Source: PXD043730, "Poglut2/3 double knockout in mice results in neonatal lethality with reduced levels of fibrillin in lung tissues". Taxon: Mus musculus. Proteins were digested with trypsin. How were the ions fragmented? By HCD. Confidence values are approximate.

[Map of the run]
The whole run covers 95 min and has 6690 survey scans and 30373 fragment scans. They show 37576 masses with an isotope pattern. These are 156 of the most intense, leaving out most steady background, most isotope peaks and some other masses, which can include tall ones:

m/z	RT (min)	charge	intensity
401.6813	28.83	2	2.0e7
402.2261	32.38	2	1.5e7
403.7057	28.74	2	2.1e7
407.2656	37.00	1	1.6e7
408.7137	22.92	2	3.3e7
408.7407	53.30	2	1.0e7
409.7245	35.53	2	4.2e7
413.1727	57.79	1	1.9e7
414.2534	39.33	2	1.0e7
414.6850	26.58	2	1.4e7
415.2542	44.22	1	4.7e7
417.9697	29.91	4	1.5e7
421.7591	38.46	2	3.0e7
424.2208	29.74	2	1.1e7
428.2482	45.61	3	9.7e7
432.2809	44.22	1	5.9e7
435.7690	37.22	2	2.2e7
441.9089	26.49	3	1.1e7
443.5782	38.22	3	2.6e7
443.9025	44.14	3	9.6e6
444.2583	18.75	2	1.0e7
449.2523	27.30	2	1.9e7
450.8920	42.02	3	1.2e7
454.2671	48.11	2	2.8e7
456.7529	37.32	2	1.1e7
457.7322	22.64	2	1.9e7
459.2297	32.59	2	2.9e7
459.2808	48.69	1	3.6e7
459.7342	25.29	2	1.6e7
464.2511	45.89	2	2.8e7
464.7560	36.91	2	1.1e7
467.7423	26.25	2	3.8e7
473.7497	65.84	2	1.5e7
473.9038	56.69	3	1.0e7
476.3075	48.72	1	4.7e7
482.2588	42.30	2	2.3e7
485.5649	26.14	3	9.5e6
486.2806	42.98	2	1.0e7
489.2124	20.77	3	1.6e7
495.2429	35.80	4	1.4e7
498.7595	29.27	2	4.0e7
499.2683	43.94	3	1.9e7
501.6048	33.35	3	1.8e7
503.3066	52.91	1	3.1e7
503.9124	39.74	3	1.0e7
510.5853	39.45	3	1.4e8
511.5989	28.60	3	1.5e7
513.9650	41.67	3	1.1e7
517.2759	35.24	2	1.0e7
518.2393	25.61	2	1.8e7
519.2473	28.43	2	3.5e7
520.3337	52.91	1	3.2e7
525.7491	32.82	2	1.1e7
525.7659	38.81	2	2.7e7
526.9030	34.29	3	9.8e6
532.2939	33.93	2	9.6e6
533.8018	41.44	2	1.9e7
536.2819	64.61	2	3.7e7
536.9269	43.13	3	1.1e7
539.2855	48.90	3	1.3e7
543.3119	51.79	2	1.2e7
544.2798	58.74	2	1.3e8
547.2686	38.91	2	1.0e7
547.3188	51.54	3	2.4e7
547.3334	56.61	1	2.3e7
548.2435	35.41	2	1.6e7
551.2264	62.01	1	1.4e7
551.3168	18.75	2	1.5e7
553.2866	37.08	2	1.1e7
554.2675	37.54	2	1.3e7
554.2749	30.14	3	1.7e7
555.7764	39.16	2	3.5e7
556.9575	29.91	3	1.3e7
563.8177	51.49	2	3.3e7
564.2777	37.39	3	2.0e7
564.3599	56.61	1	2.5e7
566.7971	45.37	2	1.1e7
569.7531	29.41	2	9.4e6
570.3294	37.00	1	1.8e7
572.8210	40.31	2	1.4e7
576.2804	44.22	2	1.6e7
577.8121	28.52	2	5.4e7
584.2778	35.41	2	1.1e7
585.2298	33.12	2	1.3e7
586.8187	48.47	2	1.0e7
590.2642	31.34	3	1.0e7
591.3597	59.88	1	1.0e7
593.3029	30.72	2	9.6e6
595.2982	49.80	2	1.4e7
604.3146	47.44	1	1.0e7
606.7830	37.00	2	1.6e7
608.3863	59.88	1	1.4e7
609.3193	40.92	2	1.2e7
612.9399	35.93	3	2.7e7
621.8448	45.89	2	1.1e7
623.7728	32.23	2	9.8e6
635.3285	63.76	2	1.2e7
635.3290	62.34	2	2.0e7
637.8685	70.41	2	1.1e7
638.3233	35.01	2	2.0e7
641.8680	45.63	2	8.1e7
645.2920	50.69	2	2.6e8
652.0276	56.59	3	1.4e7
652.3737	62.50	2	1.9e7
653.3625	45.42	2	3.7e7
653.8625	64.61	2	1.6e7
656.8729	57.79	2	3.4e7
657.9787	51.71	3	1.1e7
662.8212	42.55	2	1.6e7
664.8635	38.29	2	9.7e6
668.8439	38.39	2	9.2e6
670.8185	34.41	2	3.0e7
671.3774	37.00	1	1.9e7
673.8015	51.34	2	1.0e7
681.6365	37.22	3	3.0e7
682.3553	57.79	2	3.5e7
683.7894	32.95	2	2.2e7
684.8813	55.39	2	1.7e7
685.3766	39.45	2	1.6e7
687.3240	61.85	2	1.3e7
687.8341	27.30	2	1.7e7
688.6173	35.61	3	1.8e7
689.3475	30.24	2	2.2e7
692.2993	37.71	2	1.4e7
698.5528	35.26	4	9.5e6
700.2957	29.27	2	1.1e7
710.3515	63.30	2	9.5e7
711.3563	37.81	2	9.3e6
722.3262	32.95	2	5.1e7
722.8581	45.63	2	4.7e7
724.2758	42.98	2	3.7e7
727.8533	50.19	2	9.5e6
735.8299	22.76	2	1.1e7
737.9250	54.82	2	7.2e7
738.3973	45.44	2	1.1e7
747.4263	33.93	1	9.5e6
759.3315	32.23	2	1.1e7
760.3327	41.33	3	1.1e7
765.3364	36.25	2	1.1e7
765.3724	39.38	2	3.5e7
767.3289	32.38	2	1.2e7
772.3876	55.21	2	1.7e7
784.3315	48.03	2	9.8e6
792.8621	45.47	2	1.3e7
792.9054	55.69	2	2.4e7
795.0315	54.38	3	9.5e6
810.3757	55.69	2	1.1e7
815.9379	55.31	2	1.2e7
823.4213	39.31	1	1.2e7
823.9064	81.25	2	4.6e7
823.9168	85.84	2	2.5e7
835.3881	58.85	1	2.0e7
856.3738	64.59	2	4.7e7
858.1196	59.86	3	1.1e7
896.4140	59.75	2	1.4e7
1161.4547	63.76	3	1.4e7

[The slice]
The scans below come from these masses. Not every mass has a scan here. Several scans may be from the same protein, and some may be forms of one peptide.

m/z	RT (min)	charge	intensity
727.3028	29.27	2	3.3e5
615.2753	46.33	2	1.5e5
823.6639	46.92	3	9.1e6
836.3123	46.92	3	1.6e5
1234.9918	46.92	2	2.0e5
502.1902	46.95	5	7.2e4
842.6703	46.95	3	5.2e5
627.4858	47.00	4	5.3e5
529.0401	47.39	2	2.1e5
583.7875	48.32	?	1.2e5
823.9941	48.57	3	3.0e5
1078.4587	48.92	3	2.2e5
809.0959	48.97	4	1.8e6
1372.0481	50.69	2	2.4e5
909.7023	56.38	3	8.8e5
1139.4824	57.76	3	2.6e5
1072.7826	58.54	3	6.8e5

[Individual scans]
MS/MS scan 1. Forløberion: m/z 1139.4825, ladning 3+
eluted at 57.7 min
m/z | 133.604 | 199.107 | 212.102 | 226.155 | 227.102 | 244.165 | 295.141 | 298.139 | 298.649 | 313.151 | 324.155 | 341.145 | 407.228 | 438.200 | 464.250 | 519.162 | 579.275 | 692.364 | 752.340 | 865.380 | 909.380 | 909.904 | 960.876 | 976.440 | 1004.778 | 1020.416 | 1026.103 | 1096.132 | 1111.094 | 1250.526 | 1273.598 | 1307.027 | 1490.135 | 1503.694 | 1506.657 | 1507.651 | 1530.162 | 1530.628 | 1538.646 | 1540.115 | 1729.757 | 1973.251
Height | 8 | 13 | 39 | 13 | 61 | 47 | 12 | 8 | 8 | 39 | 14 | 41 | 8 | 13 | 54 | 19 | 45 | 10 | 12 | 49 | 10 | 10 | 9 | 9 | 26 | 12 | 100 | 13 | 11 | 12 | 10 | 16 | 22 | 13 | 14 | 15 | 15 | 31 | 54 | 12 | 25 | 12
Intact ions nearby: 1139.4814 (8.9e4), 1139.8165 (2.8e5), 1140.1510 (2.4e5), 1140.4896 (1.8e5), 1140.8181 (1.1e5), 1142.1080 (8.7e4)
Peak identities: 244.17 -> y2; 407.23 -> y3; 464.25 -> y4; 579.28 -> y5; 692.36 -> y6; 752.34 -> y12++; 1729.76 -> y14; 865.38 -> y14++; 1490.14 -> y26++; 1538.65 -> y27++; 212.10 -> b3; 341.15 -> b4; 438.20 -> b5; 226.16 -> y2-H2O; 313.15 -> a4; 199.11 -> internal-PE-CO; 227.10 -> internal-PE; 298.14 -> internal-PEA; 324.16 -> internal-PEP
Match: GGPEPPASSEM(+15.99)DDNSLSPEAC(+57.02)YEC(+57.02)KIN(+0.98)GYPK
Match confidence: more likely than not
Alternative assignments: GGPEPP(+15.99)ASSEMDDNSLSPEAC(+57.02)YEC(+57.02)KIN(+0.98)GYPK (less likely)

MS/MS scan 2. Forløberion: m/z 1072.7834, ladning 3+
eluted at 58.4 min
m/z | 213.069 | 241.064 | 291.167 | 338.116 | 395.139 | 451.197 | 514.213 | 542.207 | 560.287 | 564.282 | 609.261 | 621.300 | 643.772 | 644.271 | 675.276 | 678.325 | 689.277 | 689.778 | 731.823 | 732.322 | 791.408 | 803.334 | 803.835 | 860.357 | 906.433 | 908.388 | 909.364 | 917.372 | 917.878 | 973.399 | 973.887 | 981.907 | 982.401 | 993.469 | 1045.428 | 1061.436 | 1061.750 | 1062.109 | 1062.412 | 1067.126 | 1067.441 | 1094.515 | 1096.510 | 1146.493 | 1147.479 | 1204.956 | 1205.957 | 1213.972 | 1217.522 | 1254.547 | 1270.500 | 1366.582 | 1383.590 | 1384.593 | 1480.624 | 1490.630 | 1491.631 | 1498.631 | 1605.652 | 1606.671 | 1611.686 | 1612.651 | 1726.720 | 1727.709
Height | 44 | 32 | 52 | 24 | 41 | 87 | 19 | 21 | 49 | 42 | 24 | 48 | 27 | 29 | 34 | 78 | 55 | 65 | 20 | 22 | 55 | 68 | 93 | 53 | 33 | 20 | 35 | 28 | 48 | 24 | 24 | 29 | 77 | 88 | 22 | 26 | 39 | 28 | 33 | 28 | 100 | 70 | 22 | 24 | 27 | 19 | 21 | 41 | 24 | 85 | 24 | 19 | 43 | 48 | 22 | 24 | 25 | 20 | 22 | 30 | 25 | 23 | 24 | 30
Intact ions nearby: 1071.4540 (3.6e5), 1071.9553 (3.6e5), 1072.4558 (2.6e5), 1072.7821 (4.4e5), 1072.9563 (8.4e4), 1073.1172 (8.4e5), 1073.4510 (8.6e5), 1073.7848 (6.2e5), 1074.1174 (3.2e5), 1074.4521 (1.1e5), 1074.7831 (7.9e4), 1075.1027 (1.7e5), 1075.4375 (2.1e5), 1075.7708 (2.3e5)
Peak identities: 291.17 -> y3; 451.20 -> y4; 564.28 -> y5; 678.33 -> y6; 791.41 -> y7; 906.43 -> y8; 993.47 -> y9; 1094.52 -> y10; 1254.55 -> y11; 1383.59 -> y12; 1611.69 -> y14; 241.06 -> b2; 338.12 -> b3; 395.14 -> b4; 542.21 -> b5; 1045.43 -> b9; 1217.52 -> b11; 609.26 -> b11++; 689.28 -> b12++; 1490.63 -> b13; 1605.65 -> b14; 803.33 -> b14++; 860.36 -> b15++; 917.37 -> b16++; 981.91 -> b17++; 514.21 -> b9-H2O++; 1204.96 -> b21-NH3++; 213.07 -> a2; 689.78 -> b12++ iso1; 803.84 -> b14++ iso1; 917.88 -> b16++ iso1; 1384.59 -> y12 iso1; 1491.63 -> b13 iso1
Match: C(+39.99)PPGFTQHHTAC(+57.02)IDNNEC(+57.02)TSDINLC(+57.02)GSK
Match confidence: more likely than not
Alternative assignments: none found

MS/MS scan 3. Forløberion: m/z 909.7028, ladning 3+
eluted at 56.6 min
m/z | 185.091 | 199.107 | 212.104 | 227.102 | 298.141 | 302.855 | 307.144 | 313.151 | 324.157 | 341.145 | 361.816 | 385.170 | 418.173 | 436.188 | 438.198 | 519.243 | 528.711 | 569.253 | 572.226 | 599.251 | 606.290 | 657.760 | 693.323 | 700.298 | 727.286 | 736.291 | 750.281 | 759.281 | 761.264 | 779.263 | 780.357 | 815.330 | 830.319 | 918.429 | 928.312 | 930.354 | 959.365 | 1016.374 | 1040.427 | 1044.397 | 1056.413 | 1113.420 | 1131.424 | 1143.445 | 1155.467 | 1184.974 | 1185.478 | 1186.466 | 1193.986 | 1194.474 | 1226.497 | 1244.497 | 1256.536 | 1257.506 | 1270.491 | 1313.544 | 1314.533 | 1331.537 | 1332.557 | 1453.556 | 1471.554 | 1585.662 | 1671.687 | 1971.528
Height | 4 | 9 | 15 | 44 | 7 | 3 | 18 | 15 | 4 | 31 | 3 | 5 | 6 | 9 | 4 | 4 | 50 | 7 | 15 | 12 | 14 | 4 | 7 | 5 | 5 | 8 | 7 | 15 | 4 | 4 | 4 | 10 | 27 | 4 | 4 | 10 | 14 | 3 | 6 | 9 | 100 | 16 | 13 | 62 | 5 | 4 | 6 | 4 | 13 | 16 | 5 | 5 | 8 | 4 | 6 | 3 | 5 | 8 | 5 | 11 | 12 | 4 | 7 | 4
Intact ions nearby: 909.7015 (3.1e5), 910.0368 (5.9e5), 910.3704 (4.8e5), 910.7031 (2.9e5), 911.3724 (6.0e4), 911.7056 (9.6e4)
Peak identities: 307.14 -> y2; 436.19 -> y3; 599.25 -> y4; 759.28 -> y5; 830.32 -> y6; 959.37 -> y7; 1056.41 -> y8; 528.71 -> y8++; 1143.45 -> y9; 572.23 -> y9++; 1256.54 -> y10; 1193.99 -> y21++; 212.10 -> b3; 341.15 -> b4; 438.20 -> b5; 606.29 -> b7; 693.32 -> b8; 780.36 -> b9; 1040.43 -> b11; 1155.47 -> b12; 1270.49 -> b13; 1471.55 -> b15; 1671.69 -> b17; 418.17 -> y3-H2O; 1184.97 -> y21-H2O++; 1185.48 -> y21-NH3++; 1453.56 -> b15-H2O; 313.15 -> a4; 185.09 -> internal-SP; 199.11 -> internal-PE-CO; 227.10 -> internal-PE; 298.14 -> internal-PEA; 324.16 -> internal-PEP; 385.17 -> internal-SPEA; 750.28 -> internal-PEAC(+57.02)YE
Match: GGPEPPASSEMDDNSLSPEAC(+57.02)YEC(+57.02)K
Match confidence: almost certain
Alternative assignments: none found

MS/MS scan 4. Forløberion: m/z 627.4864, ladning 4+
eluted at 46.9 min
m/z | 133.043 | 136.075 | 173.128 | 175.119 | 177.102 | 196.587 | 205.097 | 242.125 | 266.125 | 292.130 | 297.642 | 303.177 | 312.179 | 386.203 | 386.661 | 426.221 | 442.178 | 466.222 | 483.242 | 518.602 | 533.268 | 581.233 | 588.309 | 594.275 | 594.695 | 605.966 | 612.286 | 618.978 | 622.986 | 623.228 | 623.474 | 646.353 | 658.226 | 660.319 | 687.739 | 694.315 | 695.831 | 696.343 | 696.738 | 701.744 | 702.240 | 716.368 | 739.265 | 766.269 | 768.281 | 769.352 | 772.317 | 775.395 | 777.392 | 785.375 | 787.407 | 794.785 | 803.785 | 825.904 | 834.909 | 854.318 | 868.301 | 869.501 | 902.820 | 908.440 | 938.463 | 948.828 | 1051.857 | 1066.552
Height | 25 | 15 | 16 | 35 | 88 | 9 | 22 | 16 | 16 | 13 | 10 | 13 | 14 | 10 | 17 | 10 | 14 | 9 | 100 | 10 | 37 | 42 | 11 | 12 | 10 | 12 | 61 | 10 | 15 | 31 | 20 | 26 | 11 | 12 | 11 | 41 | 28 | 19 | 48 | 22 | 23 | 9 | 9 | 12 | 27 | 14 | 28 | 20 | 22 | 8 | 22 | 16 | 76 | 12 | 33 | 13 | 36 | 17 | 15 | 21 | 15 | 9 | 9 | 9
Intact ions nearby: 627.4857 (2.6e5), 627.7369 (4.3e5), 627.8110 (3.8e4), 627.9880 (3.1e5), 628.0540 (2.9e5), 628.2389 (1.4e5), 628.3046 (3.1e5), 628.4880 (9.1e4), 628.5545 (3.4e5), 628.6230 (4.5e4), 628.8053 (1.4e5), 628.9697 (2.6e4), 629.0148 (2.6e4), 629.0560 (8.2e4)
Peak identities: 175.12 -> y1; 312.18 -> y2; 426.22 -> y3; 483.24 -> y4; 242.13 -> y4++; 612.29 -> y5; 772.32 -> y6; 386.66 -> y6++; 1051.86 -> y18++; 739.27 -> y19+++; 768.28 -> y20+++; 205.10 -> b2; 292.13 -> b3; 594.28 -> y5-H2O; 297.64 -> y5-H2O++; 442.18 -> y7-H2O++; 794.79 -> y13-H2O++; 902.82 -> y16-NH3++; 177.10 -> a2; 622.99 -> parent-H2O++++; 623.23 -> parent-NH3++++; 133.04 -> imm(C(cam)); 623.47 -> parent-NH3++++ iso1
Match: GFSLDQSGASC(+57.02)EDVDEC(+57.02)EGNHR plus a calcium ion in place of two protons (+37.947 Da), site not determined
Match confidence: about even
Alternative assignments: none found

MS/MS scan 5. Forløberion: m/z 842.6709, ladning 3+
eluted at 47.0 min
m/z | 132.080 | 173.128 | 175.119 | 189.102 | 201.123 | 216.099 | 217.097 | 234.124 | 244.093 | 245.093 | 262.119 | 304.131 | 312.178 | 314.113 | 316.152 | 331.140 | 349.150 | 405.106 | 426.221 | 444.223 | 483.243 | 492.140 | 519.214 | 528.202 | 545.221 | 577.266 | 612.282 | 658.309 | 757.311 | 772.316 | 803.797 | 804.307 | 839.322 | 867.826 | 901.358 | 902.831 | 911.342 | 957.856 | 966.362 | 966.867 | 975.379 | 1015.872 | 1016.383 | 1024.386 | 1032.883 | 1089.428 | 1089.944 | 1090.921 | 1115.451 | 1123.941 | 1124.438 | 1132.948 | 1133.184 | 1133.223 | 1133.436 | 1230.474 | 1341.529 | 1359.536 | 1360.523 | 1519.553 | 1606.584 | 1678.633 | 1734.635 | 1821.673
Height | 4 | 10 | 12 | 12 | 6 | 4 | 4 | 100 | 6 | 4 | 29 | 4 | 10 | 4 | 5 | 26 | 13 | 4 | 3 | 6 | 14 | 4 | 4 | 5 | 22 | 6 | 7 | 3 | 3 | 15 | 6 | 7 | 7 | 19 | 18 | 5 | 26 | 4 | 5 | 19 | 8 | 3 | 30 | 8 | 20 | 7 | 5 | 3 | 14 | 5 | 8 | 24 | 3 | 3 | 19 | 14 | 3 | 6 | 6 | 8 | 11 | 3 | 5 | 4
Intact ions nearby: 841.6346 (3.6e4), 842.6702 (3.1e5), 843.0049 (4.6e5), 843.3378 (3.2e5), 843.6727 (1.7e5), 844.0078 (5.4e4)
Peak identities: 175.12 -> y1; 312.18 -> y2; 426.22 -> y3; 483.24 -> y4; 612.28 -> y5; 772.32 -> y6; 901.36 -> y7; 1016.38 -> y8; 1115.45 -> y9; 1230.47 -> y10; 1359.54 -> y11; 1519.55 -> y12; 1606.58 -> y13; 803.80 -> y13++; 839.32 -> y14++; 1734.64 -> y15; 867.83 -> y15++; 1821.67 -> y16; 911.34 -> y16++; 975.38 -> y17++; 1032.88 -> y18++; 1089.43 -> y19++; 1132.95 -> y20++; 262.12 -> b2; 349.15 -> b3; 577.27 -> b5; 1341.53 -> y11-H2O; 902.83 -> y16-NH3++; 966.36 -> y17-H2O++; 966.87 -> y17-NH3++; 1024.39 -> y18-NH3++; 1123.94 -> y20-H2O++; 1124.44 -> y20-NH3++; 331.14 -> b3-H2O; 444.22 -> b4-H2O; 234.12 -> a2; 173.13 -> internal-SL-CO; 201.12 -> internal-SL; 216.10 -> internal-QS; 244.09 -> internal-DQ; 316.15 -> internal-SLD; 405.11 -> internal-C(+57.02)ED; 492.14 -> internal-SC(+57.02)ED
Match: (+57.02)-GFSLDQSGASC(+57.02)EDVDEC(+57.02)EGNHR
Match confidence: more likely than not
Alternative assignments: none found

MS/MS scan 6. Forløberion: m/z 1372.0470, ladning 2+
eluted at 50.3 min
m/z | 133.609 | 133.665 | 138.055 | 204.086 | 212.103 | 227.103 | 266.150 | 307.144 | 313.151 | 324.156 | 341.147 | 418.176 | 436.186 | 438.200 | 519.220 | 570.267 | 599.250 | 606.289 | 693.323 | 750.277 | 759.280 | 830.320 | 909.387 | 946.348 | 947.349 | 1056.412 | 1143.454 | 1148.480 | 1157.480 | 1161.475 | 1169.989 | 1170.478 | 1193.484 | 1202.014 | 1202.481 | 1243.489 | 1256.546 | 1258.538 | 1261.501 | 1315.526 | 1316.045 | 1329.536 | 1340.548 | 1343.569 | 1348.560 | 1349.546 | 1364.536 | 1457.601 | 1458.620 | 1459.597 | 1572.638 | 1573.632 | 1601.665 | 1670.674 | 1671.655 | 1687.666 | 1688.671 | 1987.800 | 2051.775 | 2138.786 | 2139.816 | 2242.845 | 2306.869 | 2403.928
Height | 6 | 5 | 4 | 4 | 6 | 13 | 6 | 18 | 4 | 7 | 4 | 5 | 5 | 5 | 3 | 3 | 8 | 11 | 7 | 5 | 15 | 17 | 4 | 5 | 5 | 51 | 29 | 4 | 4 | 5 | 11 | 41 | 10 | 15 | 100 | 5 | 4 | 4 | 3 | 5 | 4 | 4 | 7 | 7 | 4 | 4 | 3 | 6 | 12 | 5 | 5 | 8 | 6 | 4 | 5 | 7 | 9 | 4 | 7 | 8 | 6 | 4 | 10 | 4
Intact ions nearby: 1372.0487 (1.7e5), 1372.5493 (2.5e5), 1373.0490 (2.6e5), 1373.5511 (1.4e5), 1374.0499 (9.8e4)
Relative to scan 3, this peptide measures about 15.99 Da heavier. The peaks in common include that scan's b8, y2, y3, y4, y5, y6, y9 and y10. Moved by the same mass: scan 3's b17 to 1687.67.
Peak identities: 307.14 -> y2; 436.19 -> y3; 599.25 -> y4; 759.28 -> y5; 830.32 -> y6; 1143.45 -> y9; 1256.55 -> y10; 1343.57 -> y11; 1457.60 -> y12; 1572.64 -> y13; 212.10 -> b3; 341.15 -> b4; 438.20 -> b5; 606.29 -> b7; 693.32 -> b8; 909.39 -> b10; 1687.67 -> b17; 418.18 -> y3-H2O; 1670.67 -> b17-NH3; 313.15 -> a4; 266.15 -> internal-PPA; 324.16 -> internal-PEP; 750.28 -> internal-PEAC(+57.02)YE; 1573.63 -> y13 iso1; 1688.67 -> b17 iso1
Match: GGPEPPASSEM(+15.99)DDNSLSPEAC(+57.02)YEC(+57.02)K
Match confidence: almost certain
Alternative assignments: none found

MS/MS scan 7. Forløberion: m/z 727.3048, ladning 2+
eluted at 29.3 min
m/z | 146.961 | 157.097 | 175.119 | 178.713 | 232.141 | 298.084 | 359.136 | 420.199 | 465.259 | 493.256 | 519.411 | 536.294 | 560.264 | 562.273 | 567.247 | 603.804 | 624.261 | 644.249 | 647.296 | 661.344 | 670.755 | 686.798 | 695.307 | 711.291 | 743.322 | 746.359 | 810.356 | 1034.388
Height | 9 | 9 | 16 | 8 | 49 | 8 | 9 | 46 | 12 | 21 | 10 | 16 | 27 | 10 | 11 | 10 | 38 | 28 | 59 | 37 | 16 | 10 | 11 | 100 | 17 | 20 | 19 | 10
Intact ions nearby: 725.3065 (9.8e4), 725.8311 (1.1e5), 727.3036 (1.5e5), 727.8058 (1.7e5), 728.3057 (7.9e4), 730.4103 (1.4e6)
Peak identities: 175.12 -> y1; 232.14 -> y2; 420.20 -> y4; 567.25 -> y5; 624.26 -> y6; 711.29 -> y7; 810.36 -> y8; 670.76 -> y13++; 493.26 -> b5; 644.25 -> b6; 743.32 -> b7; 1034.39 -> b10; 560.26 -> y6-CH4SO; 647.30 -> y7-CH4SO; 746.36 -> y8-CH4SO; 465.26 -> a5; 695.31 -> parent-CH4SO++
Match: IGQGHC(+47.98)VSGM(+15.99)GMGR
Match confidence: about even
Alternative assignments: IGQGHC(+47.98)VSGMGM(+15.99)GR (about even)

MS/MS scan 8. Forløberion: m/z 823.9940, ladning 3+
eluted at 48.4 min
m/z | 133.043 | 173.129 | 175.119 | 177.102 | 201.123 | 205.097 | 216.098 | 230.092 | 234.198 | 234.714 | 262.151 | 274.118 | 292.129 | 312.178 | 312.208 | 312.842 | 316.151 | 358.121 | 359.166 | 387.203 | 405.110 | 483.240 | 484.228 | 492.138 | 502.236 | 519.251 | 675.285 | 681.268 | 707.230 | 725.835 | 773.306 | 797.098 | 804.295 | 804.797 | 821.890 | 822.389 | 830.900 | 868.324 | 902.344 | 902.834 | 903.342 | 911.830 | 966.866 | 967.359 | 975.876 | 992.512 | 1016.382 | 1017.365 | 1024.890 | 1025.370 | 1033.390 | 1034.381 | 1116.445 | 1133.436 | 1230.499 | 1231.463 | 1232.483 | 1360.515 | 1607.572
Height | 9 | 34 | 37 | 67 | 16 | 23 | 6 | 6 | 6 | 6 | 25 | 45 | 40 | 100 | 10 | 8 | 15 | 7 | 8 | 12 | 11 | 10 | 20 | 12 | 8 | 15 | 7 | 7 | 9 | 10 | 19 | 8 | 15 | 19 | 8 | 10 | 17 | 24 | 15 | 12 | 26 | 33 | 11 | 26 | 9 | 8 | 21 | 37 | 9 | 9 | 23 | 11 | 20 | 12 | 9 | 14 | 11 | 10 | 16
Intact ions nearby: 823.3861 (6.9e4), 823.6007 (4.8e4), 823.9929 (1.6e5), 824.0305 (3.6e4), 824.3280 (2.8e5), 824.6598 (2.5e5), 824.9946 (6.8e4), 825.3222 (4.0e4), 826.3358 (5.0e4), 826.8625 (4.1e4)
Peak identities: 175.12 -> y1; 312.18 -> y2; 484.23 -> y4; 773.31 -> y6; 902.34 -> y7; 1017.37 -> y8; 1116.45 -> y9; 1231.46 -> y10; 1360.52 -> y11; 1607.57 -> y13; 804.30 -> y13++; 868.32 -> y15++; 911.83 -> y16++; 975.88 -> y17++; 1033.39 -> y18++; 1133.44 -> y20++; 205.10 -> b2; 292.13 -> b3; 902.83 -> y16-H2O++; 966.87 -> y17-H2O++; 967.36 -> y17-NH3++; 274.12 -> b3-H2O; 387.20 -> b4-H2O; 502.24 -> b5-H2O; 177.10 -> a2; 173.13 -> internal-SL-CO; 201.12 -> internal-SL; 216.10 -> internal-QS; 316.15 -> internal-SLD; 405.11 -> internal-C(+57.02)ED; 492.14 -> internal-SC(+57.02)ED; 133.04 -> imm(C(cam)); 804.80 -> y13++ iso1; 903.34 -> y16-H2O++ iso1
Match: GFSLDQSGASC(+57.02)EDVDEC(+57.02)EGN(+0.98)HR
Match confidence: almost certain
Alternative assignments: none found

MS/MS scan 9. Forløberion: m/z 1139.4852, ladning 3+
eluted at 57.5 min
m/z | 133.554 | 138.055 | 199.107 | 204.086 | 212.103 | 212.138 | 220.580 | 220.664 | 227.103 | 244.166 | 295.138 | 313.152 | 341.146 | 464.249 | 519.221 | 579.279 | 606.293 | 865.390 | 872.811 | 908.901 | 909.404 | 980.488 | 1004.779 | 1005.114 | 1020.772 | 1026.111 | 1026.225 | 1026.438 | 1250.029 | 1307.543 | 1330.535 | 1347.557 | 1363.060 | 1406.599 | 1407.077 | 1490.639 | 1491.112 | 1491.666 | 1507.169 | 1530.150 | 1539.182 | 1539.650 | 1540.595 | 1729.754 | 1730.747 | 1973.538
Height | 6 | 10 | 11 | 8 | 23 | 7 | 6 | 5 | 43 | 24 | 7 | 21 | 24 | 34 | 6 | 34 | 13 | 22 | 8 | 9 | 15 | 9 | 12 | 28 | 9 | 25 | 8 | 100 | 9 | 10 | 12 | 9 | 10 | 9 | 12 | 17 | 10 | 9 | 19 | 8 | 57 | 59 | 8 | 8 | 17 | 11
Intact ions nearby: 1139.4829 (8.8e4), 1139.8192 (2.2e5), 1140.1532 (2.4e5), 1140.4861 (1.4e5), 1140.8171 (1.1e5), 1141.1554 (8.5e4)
Compared with scan 6, the neutral mass is about 673.35 Da heavier. Shared peaks include that scan's b3, b4, b7 and b10. Shifted by that mass: scan 6's y2 to 980.49 (y8 here).
Peak identities: 244.17 -> y2; 464.25 -> y4; 579.28 -> y5; 980.49 -> y8; 1729.75 -> y14; 865.39 -> y14++; 908.90 -> y15++; 212.10 -> b3; 341.15 -> b4; 606.29 -> b7; 909.40 -> b10; 1363.06 -> b25++; 1530.15 -> y27-NH3++; 313.15 -> a4; 1730.75 -> y14 iso1
Match: GGPEPPASSEM(+15.99)DDNSLSPEAC(+57.02)YEC(+57.02)KIN(+0.98)GYPK
Match confidence: highly likely
Alternative assignments: none found

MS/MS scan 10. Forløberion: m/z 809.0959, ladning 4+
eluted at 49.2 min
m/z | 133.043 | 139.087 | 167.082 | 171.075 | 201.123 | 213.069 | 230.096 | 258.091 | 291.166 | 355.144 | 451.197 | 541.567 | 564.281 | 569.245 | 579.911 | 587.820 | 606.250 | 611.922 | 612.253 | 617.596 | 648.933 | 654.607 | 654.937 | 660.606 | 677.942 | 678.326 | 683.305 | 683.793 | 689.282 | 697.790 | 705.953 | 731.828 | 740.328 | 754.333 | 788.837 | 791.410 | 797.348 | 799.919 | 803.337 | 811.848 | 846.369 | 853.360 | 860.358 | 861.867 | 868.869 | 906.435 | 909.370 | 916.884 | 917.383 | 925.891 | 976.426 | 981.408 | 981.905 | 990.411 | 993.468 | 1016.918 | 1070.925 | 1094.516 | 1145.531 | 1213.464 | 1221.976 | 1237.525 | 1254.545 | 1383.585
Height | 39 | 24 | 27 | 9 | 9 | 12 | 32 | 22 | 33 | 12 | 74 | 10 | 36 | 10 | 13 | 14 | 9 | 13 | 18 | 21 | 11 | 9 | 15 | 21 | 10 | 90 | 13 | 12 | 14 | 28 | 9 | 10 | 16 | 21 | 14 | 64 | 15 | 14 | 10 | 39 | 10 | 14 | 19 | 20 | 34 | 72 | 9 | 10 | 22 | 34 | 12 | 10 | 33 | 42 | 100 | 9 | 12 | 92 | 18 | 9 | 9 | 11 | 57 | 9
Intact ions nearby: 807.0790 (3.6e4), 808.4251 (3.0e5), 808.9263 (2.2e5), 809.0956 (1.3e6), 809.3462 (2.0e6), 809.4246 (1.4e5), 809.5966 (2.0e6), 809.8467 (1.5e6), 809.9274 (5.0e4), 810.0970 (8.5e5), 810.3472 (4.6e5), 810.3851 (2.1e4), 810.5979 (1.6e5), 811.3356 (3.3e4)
Peak identities: 291.17 -> y3; 451.20 -> y4; 564.28 -> y5; 678.33 -> y6; 791.41 -> y7; 906.44 -> y8; 993.47 -> y9; 1094.52 -> y10; 1254.55 -> y11; 1383.59 -> y12; 258.09 -> b2; 355.14 -> b3; 697.79 -> b12++; 754.33 -> b13++; 811.85 -> b14++; 541.57 -> b14+++; 868.87 -> b15++; 925.89 -> b16++; 617.60 -> b16+++; 990.41 -> b17++; 660.61 -> b17+++; 1221.98 -> b21++; 1237.53 -> y11-NH3; 689.28 -> b12-NH3++; 803.34 -> b14-NH3++; 860.36 -> b15-NH3++; 916.88 -> b16-H2O++; 917.38 -> b16-NH3++; 981.41 -> b17-H2O++; 981.91 -> b17-NH3++; 1213.46 -> b21-NH3++; 133.04 -> a1; 230.10 -> a2
Match: C(+57.02)PPGFTQHHTAC(+57.02)IDNNEC(+57.02)TSDINLC(+57.02)GSK
Match confidence: almost certain
Alternative assignments: none found

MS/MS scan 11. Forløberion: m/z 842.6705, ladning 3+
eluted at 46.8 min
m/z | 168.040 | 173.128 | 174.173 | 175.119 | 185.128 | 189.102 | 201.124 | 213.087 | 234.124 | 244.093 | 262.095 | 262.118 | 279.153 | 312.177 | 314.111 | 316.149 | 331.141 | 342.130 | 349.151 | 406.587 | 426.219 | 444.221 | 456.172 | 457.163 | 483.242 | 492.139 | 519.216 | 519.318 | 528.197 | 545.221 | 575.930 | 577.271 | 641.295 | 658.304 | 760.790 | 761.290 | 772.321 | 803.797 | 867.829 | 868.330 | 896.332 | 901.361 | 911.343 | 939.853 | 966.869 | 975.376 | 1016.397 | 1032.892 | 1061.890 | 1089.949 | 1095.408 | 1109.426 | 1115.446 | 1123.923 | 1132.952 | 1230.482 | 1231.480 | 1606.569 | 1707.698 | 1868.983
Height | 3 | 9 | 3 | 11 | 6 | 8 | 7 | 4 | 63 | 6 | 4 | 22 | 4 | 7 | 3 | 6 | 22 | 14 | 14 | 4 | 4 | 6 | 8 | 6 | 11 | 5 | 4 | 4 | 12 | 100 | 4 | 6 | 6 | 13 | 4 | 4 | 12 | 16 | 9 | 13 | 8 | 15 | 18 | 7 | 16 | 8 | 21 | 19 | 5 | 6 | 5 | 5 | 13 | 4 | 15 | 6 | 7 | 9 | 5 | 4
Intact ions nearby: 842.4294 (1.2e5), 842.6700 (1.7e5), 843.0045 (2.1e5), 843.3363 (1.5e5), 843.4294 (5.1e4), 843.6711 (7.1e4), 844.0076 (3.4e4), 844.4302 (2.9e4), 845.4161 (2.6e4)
Peak identities: 175.12 -> y1; 312.18 -> y2; 426.22 -> y3; 483.24 -> y4; 772.32 -> y6; 901.36 -> y7; 1016.40 -> y8; 1115.45 -> y9; 1230.48 -> y10; 1606.57 -> y13; 803.80 -> y13++; 867.83 -> y15++; 911.34 -> y16++; 975.38 -> y17++; 1032.89 -> y18++; 1132.95 -> y20++; 262.12 -> b2; 349.15 -> b3; 577.27 -> b5; 966.87 -> y17-NH3++; 1123.92 -> y20-H2O++; 331.14 -> b3-H2O; 444.22 -> b4-H2O; 234.12 -> a2; 173.13 -> internal-SL-CO; 201.12 -> internal-SL; 244.09 -> internal-DQ; 316.15 -> internal-SLD; 492.14 -> internal-SC(+57.02)ED; 868.33 -> y15++ iso1; 1231.48 -> y10 iso1
Match: (+57.02)-GFSLDQSGASC(+57.02)EDVDEC(+57.02)EGNHR
Match confidence: more likely than not
Alternative assignments: none found

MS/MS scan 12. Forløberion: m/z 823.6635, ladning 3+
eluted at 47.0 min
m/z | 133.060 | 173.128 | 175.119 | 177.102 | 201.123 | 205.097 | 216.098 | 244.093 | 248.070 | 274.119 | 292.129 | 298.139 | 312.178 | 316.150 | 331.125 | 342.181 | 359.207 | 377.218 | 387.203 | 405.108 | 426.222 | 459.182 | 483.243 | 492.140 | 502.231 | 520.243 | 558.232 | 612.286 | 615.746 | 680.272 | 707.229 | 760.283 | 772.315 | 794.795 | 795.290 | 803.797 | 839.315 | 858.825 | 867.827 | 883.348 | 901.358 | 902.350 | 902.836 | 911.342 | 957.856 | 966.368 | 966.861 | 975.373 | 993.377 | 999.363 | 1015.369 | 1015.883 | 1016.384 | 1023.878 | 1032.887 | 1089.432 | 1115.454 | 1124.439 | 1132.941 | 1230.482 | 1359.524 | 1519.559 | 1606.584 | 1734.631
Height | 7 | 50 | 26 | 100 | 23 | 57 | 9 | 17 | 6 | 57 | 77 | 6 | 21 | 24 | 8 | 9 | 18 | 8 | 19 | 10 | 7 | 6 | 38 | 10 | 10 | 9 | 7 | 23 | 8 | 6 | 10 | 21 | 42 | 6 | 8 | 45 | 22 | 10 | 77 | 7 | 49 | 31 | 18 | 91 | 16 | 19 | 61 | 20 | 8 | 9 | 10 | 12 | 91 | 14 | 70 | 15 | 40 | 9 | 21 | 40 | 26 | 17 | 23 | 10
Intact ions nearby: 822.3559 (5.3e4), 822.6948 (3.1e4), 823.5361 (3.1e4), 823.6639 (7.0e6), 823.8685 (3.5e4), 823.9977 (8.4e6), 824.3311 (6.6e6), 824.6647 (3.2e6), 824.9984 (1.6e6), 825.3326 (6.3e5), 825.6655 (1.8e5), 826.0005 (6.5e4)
Compared with scan 8, the neutral mass is about 0.99 Da lighter. The peaks in common include that scan's b2, b3, y1 and y2. Shifted by that mass: scan 8's y4 to 483.24, y6 to 772.32, y7 to 901.36, y8 to 1016.38, y9 to 1115.45.
Peak identities: 175.12 -> y1; 312.18 -> y2; 426.22 -> y3; 483.24 -> y4; 612.29 -> y5; 772.32 -> y6; 901.36 -> y7; 1016.38 -> y8; 1115.45 -> y9; 558.23 -> y9++; 1230.48 -> y10; 615.75 -> y10++; 1359.52 -> y11; 680.27 -> y11++; 1519.56 -> y12; 760.28 -> y12++; 1606.58 -> y13; 803.80 -> y13++; 839.32 -> y14++; 1734.63 -> y15; 867.83 -> y15++; 911.34 -> y16++; 975.37 -> y17++; 1032.89 -> y18++; 1089.43 -> y19++; 1132.94 -> y20++; 205.10 -> b2; 292.13 -> b3; 520.24 -> b5; 883.35 -> y7-H2O; 999.36 -> y8-NH3; 794.80 -> y13-H2O++; 795.29 -> y13-NH3++; 858.83 -> y15-H2O++; 902.84 -> y16-NH3++; 966.37 -> y17-H2O++; 966.86 -> y17-NH3++; 1023.88 -> y18-H2O++; 1124.44 -> y20-NH3++; 274.12 -> b3-H2O; 387.20 -> b4-H2O; 502.23 -> b5-H2O; 177.10 -> a2; 173.13 -> internal-SL-CO; 201.12 -> internal-SL; 216.10 -> internal-QS; 244.09 -> internal-DQ; 248.07 -> internal-SC(+57.02); 298.14 -> internal-SLD-H2O; 316.15 -> internal-SLD; 331.13 -> internal-DQS; 405.11 -> internal-C(+57.02)ED; 492.14 -> internal-SC(+57.02)ED
Match: GFSLDQSGASC(+57.02)EDVDEC(+57.02)EGNHR
Match confidence: almost certain
Alternative assignments: none found

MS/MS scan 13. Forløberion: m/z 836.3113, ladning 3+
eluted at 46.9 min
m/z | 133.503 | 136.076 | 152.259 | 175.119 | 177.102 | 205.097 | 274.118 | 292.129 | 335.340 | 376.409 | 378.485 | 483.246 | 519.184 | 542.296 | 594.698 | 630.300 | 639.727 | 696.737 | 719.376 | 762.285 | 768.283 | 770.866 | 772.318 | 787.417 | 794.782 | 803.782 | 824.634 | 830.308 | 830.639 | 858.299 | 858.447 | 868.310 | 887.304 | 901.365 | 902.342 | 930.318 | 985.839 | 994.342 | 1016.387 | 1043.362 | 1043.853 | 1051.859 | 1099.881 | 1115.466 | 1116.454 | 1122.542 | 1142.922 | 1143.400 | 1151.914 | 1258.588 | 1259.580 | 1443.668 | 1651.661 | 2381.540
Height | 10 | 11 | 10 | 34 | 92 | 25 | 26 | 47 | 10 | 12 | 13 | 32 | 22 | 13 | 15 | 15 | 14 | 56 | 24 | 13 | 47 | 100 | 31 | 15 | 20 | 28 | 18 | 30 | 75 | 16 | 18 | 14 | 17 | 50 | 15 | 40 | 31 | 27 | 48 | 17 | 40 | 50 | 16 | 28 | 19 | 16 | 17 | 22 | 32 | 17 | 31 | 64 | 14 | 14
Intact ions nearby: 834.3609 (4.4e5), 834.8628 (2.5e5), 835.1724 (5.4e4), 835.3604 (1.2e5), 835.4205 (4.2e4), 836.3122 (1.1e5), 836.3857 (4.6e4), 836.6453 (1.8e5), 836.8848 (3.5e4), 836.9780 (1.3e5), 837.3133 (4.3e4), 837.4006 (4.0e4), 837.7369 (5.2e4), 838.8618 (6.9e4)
Against scan 12, this peptide measures about 37.94 Da heavier. The peaks in common include that scan's b2, b3, y1, y4, y6, y7, y8 and y9. Moved by the same mass, divided by the ion's charge: that scan's y14++ to 858.30, y16++ to 930.32, y17++ to 994.34, y18++ to 1051.86, y20++ to 1151.91.
Peak identities: 175.12 -> y1; 483.25 -> y4; 772.32 -> y6; 901.37 -> y7; 1016.39 -> y8; 1115.47 -> y9; 858.30 -> y14++; 930.32 -> y16++; 994.34 -> y17++; 1051.86 -> y18++; 1151.91 -> y20++; 768.28 -> y20+++; 205.10 -> b2; 292.13 -> b3; 985.84 -> y17-NH3++; 1043.36 -> y18-NH3++; 1099.88 -> y19-NH3++; 1142.92 -> y20-H2O++; 1143.40 -> y20-NH3++; 274.12 -> b3-H2O; 630.30 -> b6-H2O; 177.10 -> a2; 830.31 -> parent-H2O+++; 830.64 -> parent-NH3+++
Match: GFSLDQSGASC(+57.02)EDVDEC(+57.02)EGNHR with a calcium ion in place of two protons (+37.947 Da) (unlocalised)
Match confidence: highly likely
Alternative assignments: none found

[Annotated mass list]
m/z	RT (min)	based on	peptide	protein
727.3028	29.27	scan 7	IGQGHC(+47.98)VSGM(+15.99)GMGR (site uncertain)	Fbn1
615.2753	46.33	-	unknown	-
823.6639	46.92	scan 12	GFSLDQSGASC(+57.02)EDVDEC(+57.02)EGNHR	Fbn1
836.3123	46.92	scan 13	GFSLDQSGASC(+57.02)EDVDEC(+57.02)EGNHR and a calcium ion in place of two protons (+37.947 Da), position not fixed by the fragments	Fbn1
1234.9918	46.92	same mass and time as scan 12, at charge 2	GFSLDQSGASC(+57.02)EDVDEC(+57.02)EGNHR	Fbn1
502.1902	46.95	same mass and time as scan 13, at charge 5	GFSLDQSGASC(+57.02)EDVDEC(+57.02)EGNHR with a calcium ion in place of two protons (+37.947 Da) (unlocalised)	Fbn1
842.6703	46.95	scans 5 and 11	(+57.02)-GFSLDQSGASC(+57.02)EDVDEC(+57.02)EGNHR (uncertain)	Fbn1, if the peptide is right
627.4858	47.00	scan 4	GFSLDQSGASC(+57.02)EDVDEC(+57.02)EGNHR and a calcium ion in place of two protons (+37.947 Da), position not fixed by the fragments (only a guess)	Fbn1, if the peptide is right
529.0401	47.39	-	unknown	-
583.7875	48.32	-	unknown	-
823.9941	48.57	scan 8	GFSLDQSGASC(+57.02)EDVDEC(+57.02)EGN(+0.98)HR	Fbn1
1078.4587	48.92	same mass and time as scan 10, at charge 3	C(+57.02)PPGFTQHHTAC(+57.02)IDNNEC(+57.02)TSDINLC(+57.02)GSK	Fbn1
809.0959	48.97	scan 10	C(+57.02)PPGFTQHHTAC(+57.02)IDNNEC(+57.02)TSDINLC(+57.02)GSK	Fbn1
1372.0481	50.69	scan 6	GGPEPPASSEM(+15.99)DDNSLSPEAC(+57.02)YEC(+57.02)K	Fbn1
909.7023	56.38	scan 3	GGPEPPASSEMDDNSLSPEAC(+57.02)YEC(+57.02)K	Fbn1
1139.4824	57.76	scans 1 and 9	GGPEPPASSEM(+15.99)DDNSLSPEAC(+57.02)YEC(+57.02)KIN(+0.98)GYPK	Fbn1
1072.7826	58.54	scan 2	C(+39.99)PPGFTQHHTAC(+57.02)IDNNEC(+57.02)TSDINLC(+57.02)GSK (uncertain)	Fbn1, if the peptide is right

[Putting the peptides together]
- Scans 1, 3, 6, 7, 8, 9, 10, 12 and 13: 5 peptides of Fibrillin-1 (Fbn1, Q61554). These scans cover residues 2513-2540, 2557-2578 and 2683-2727 of its 2873 residues. Scans 2, 4, 5 and 11 may belong here too.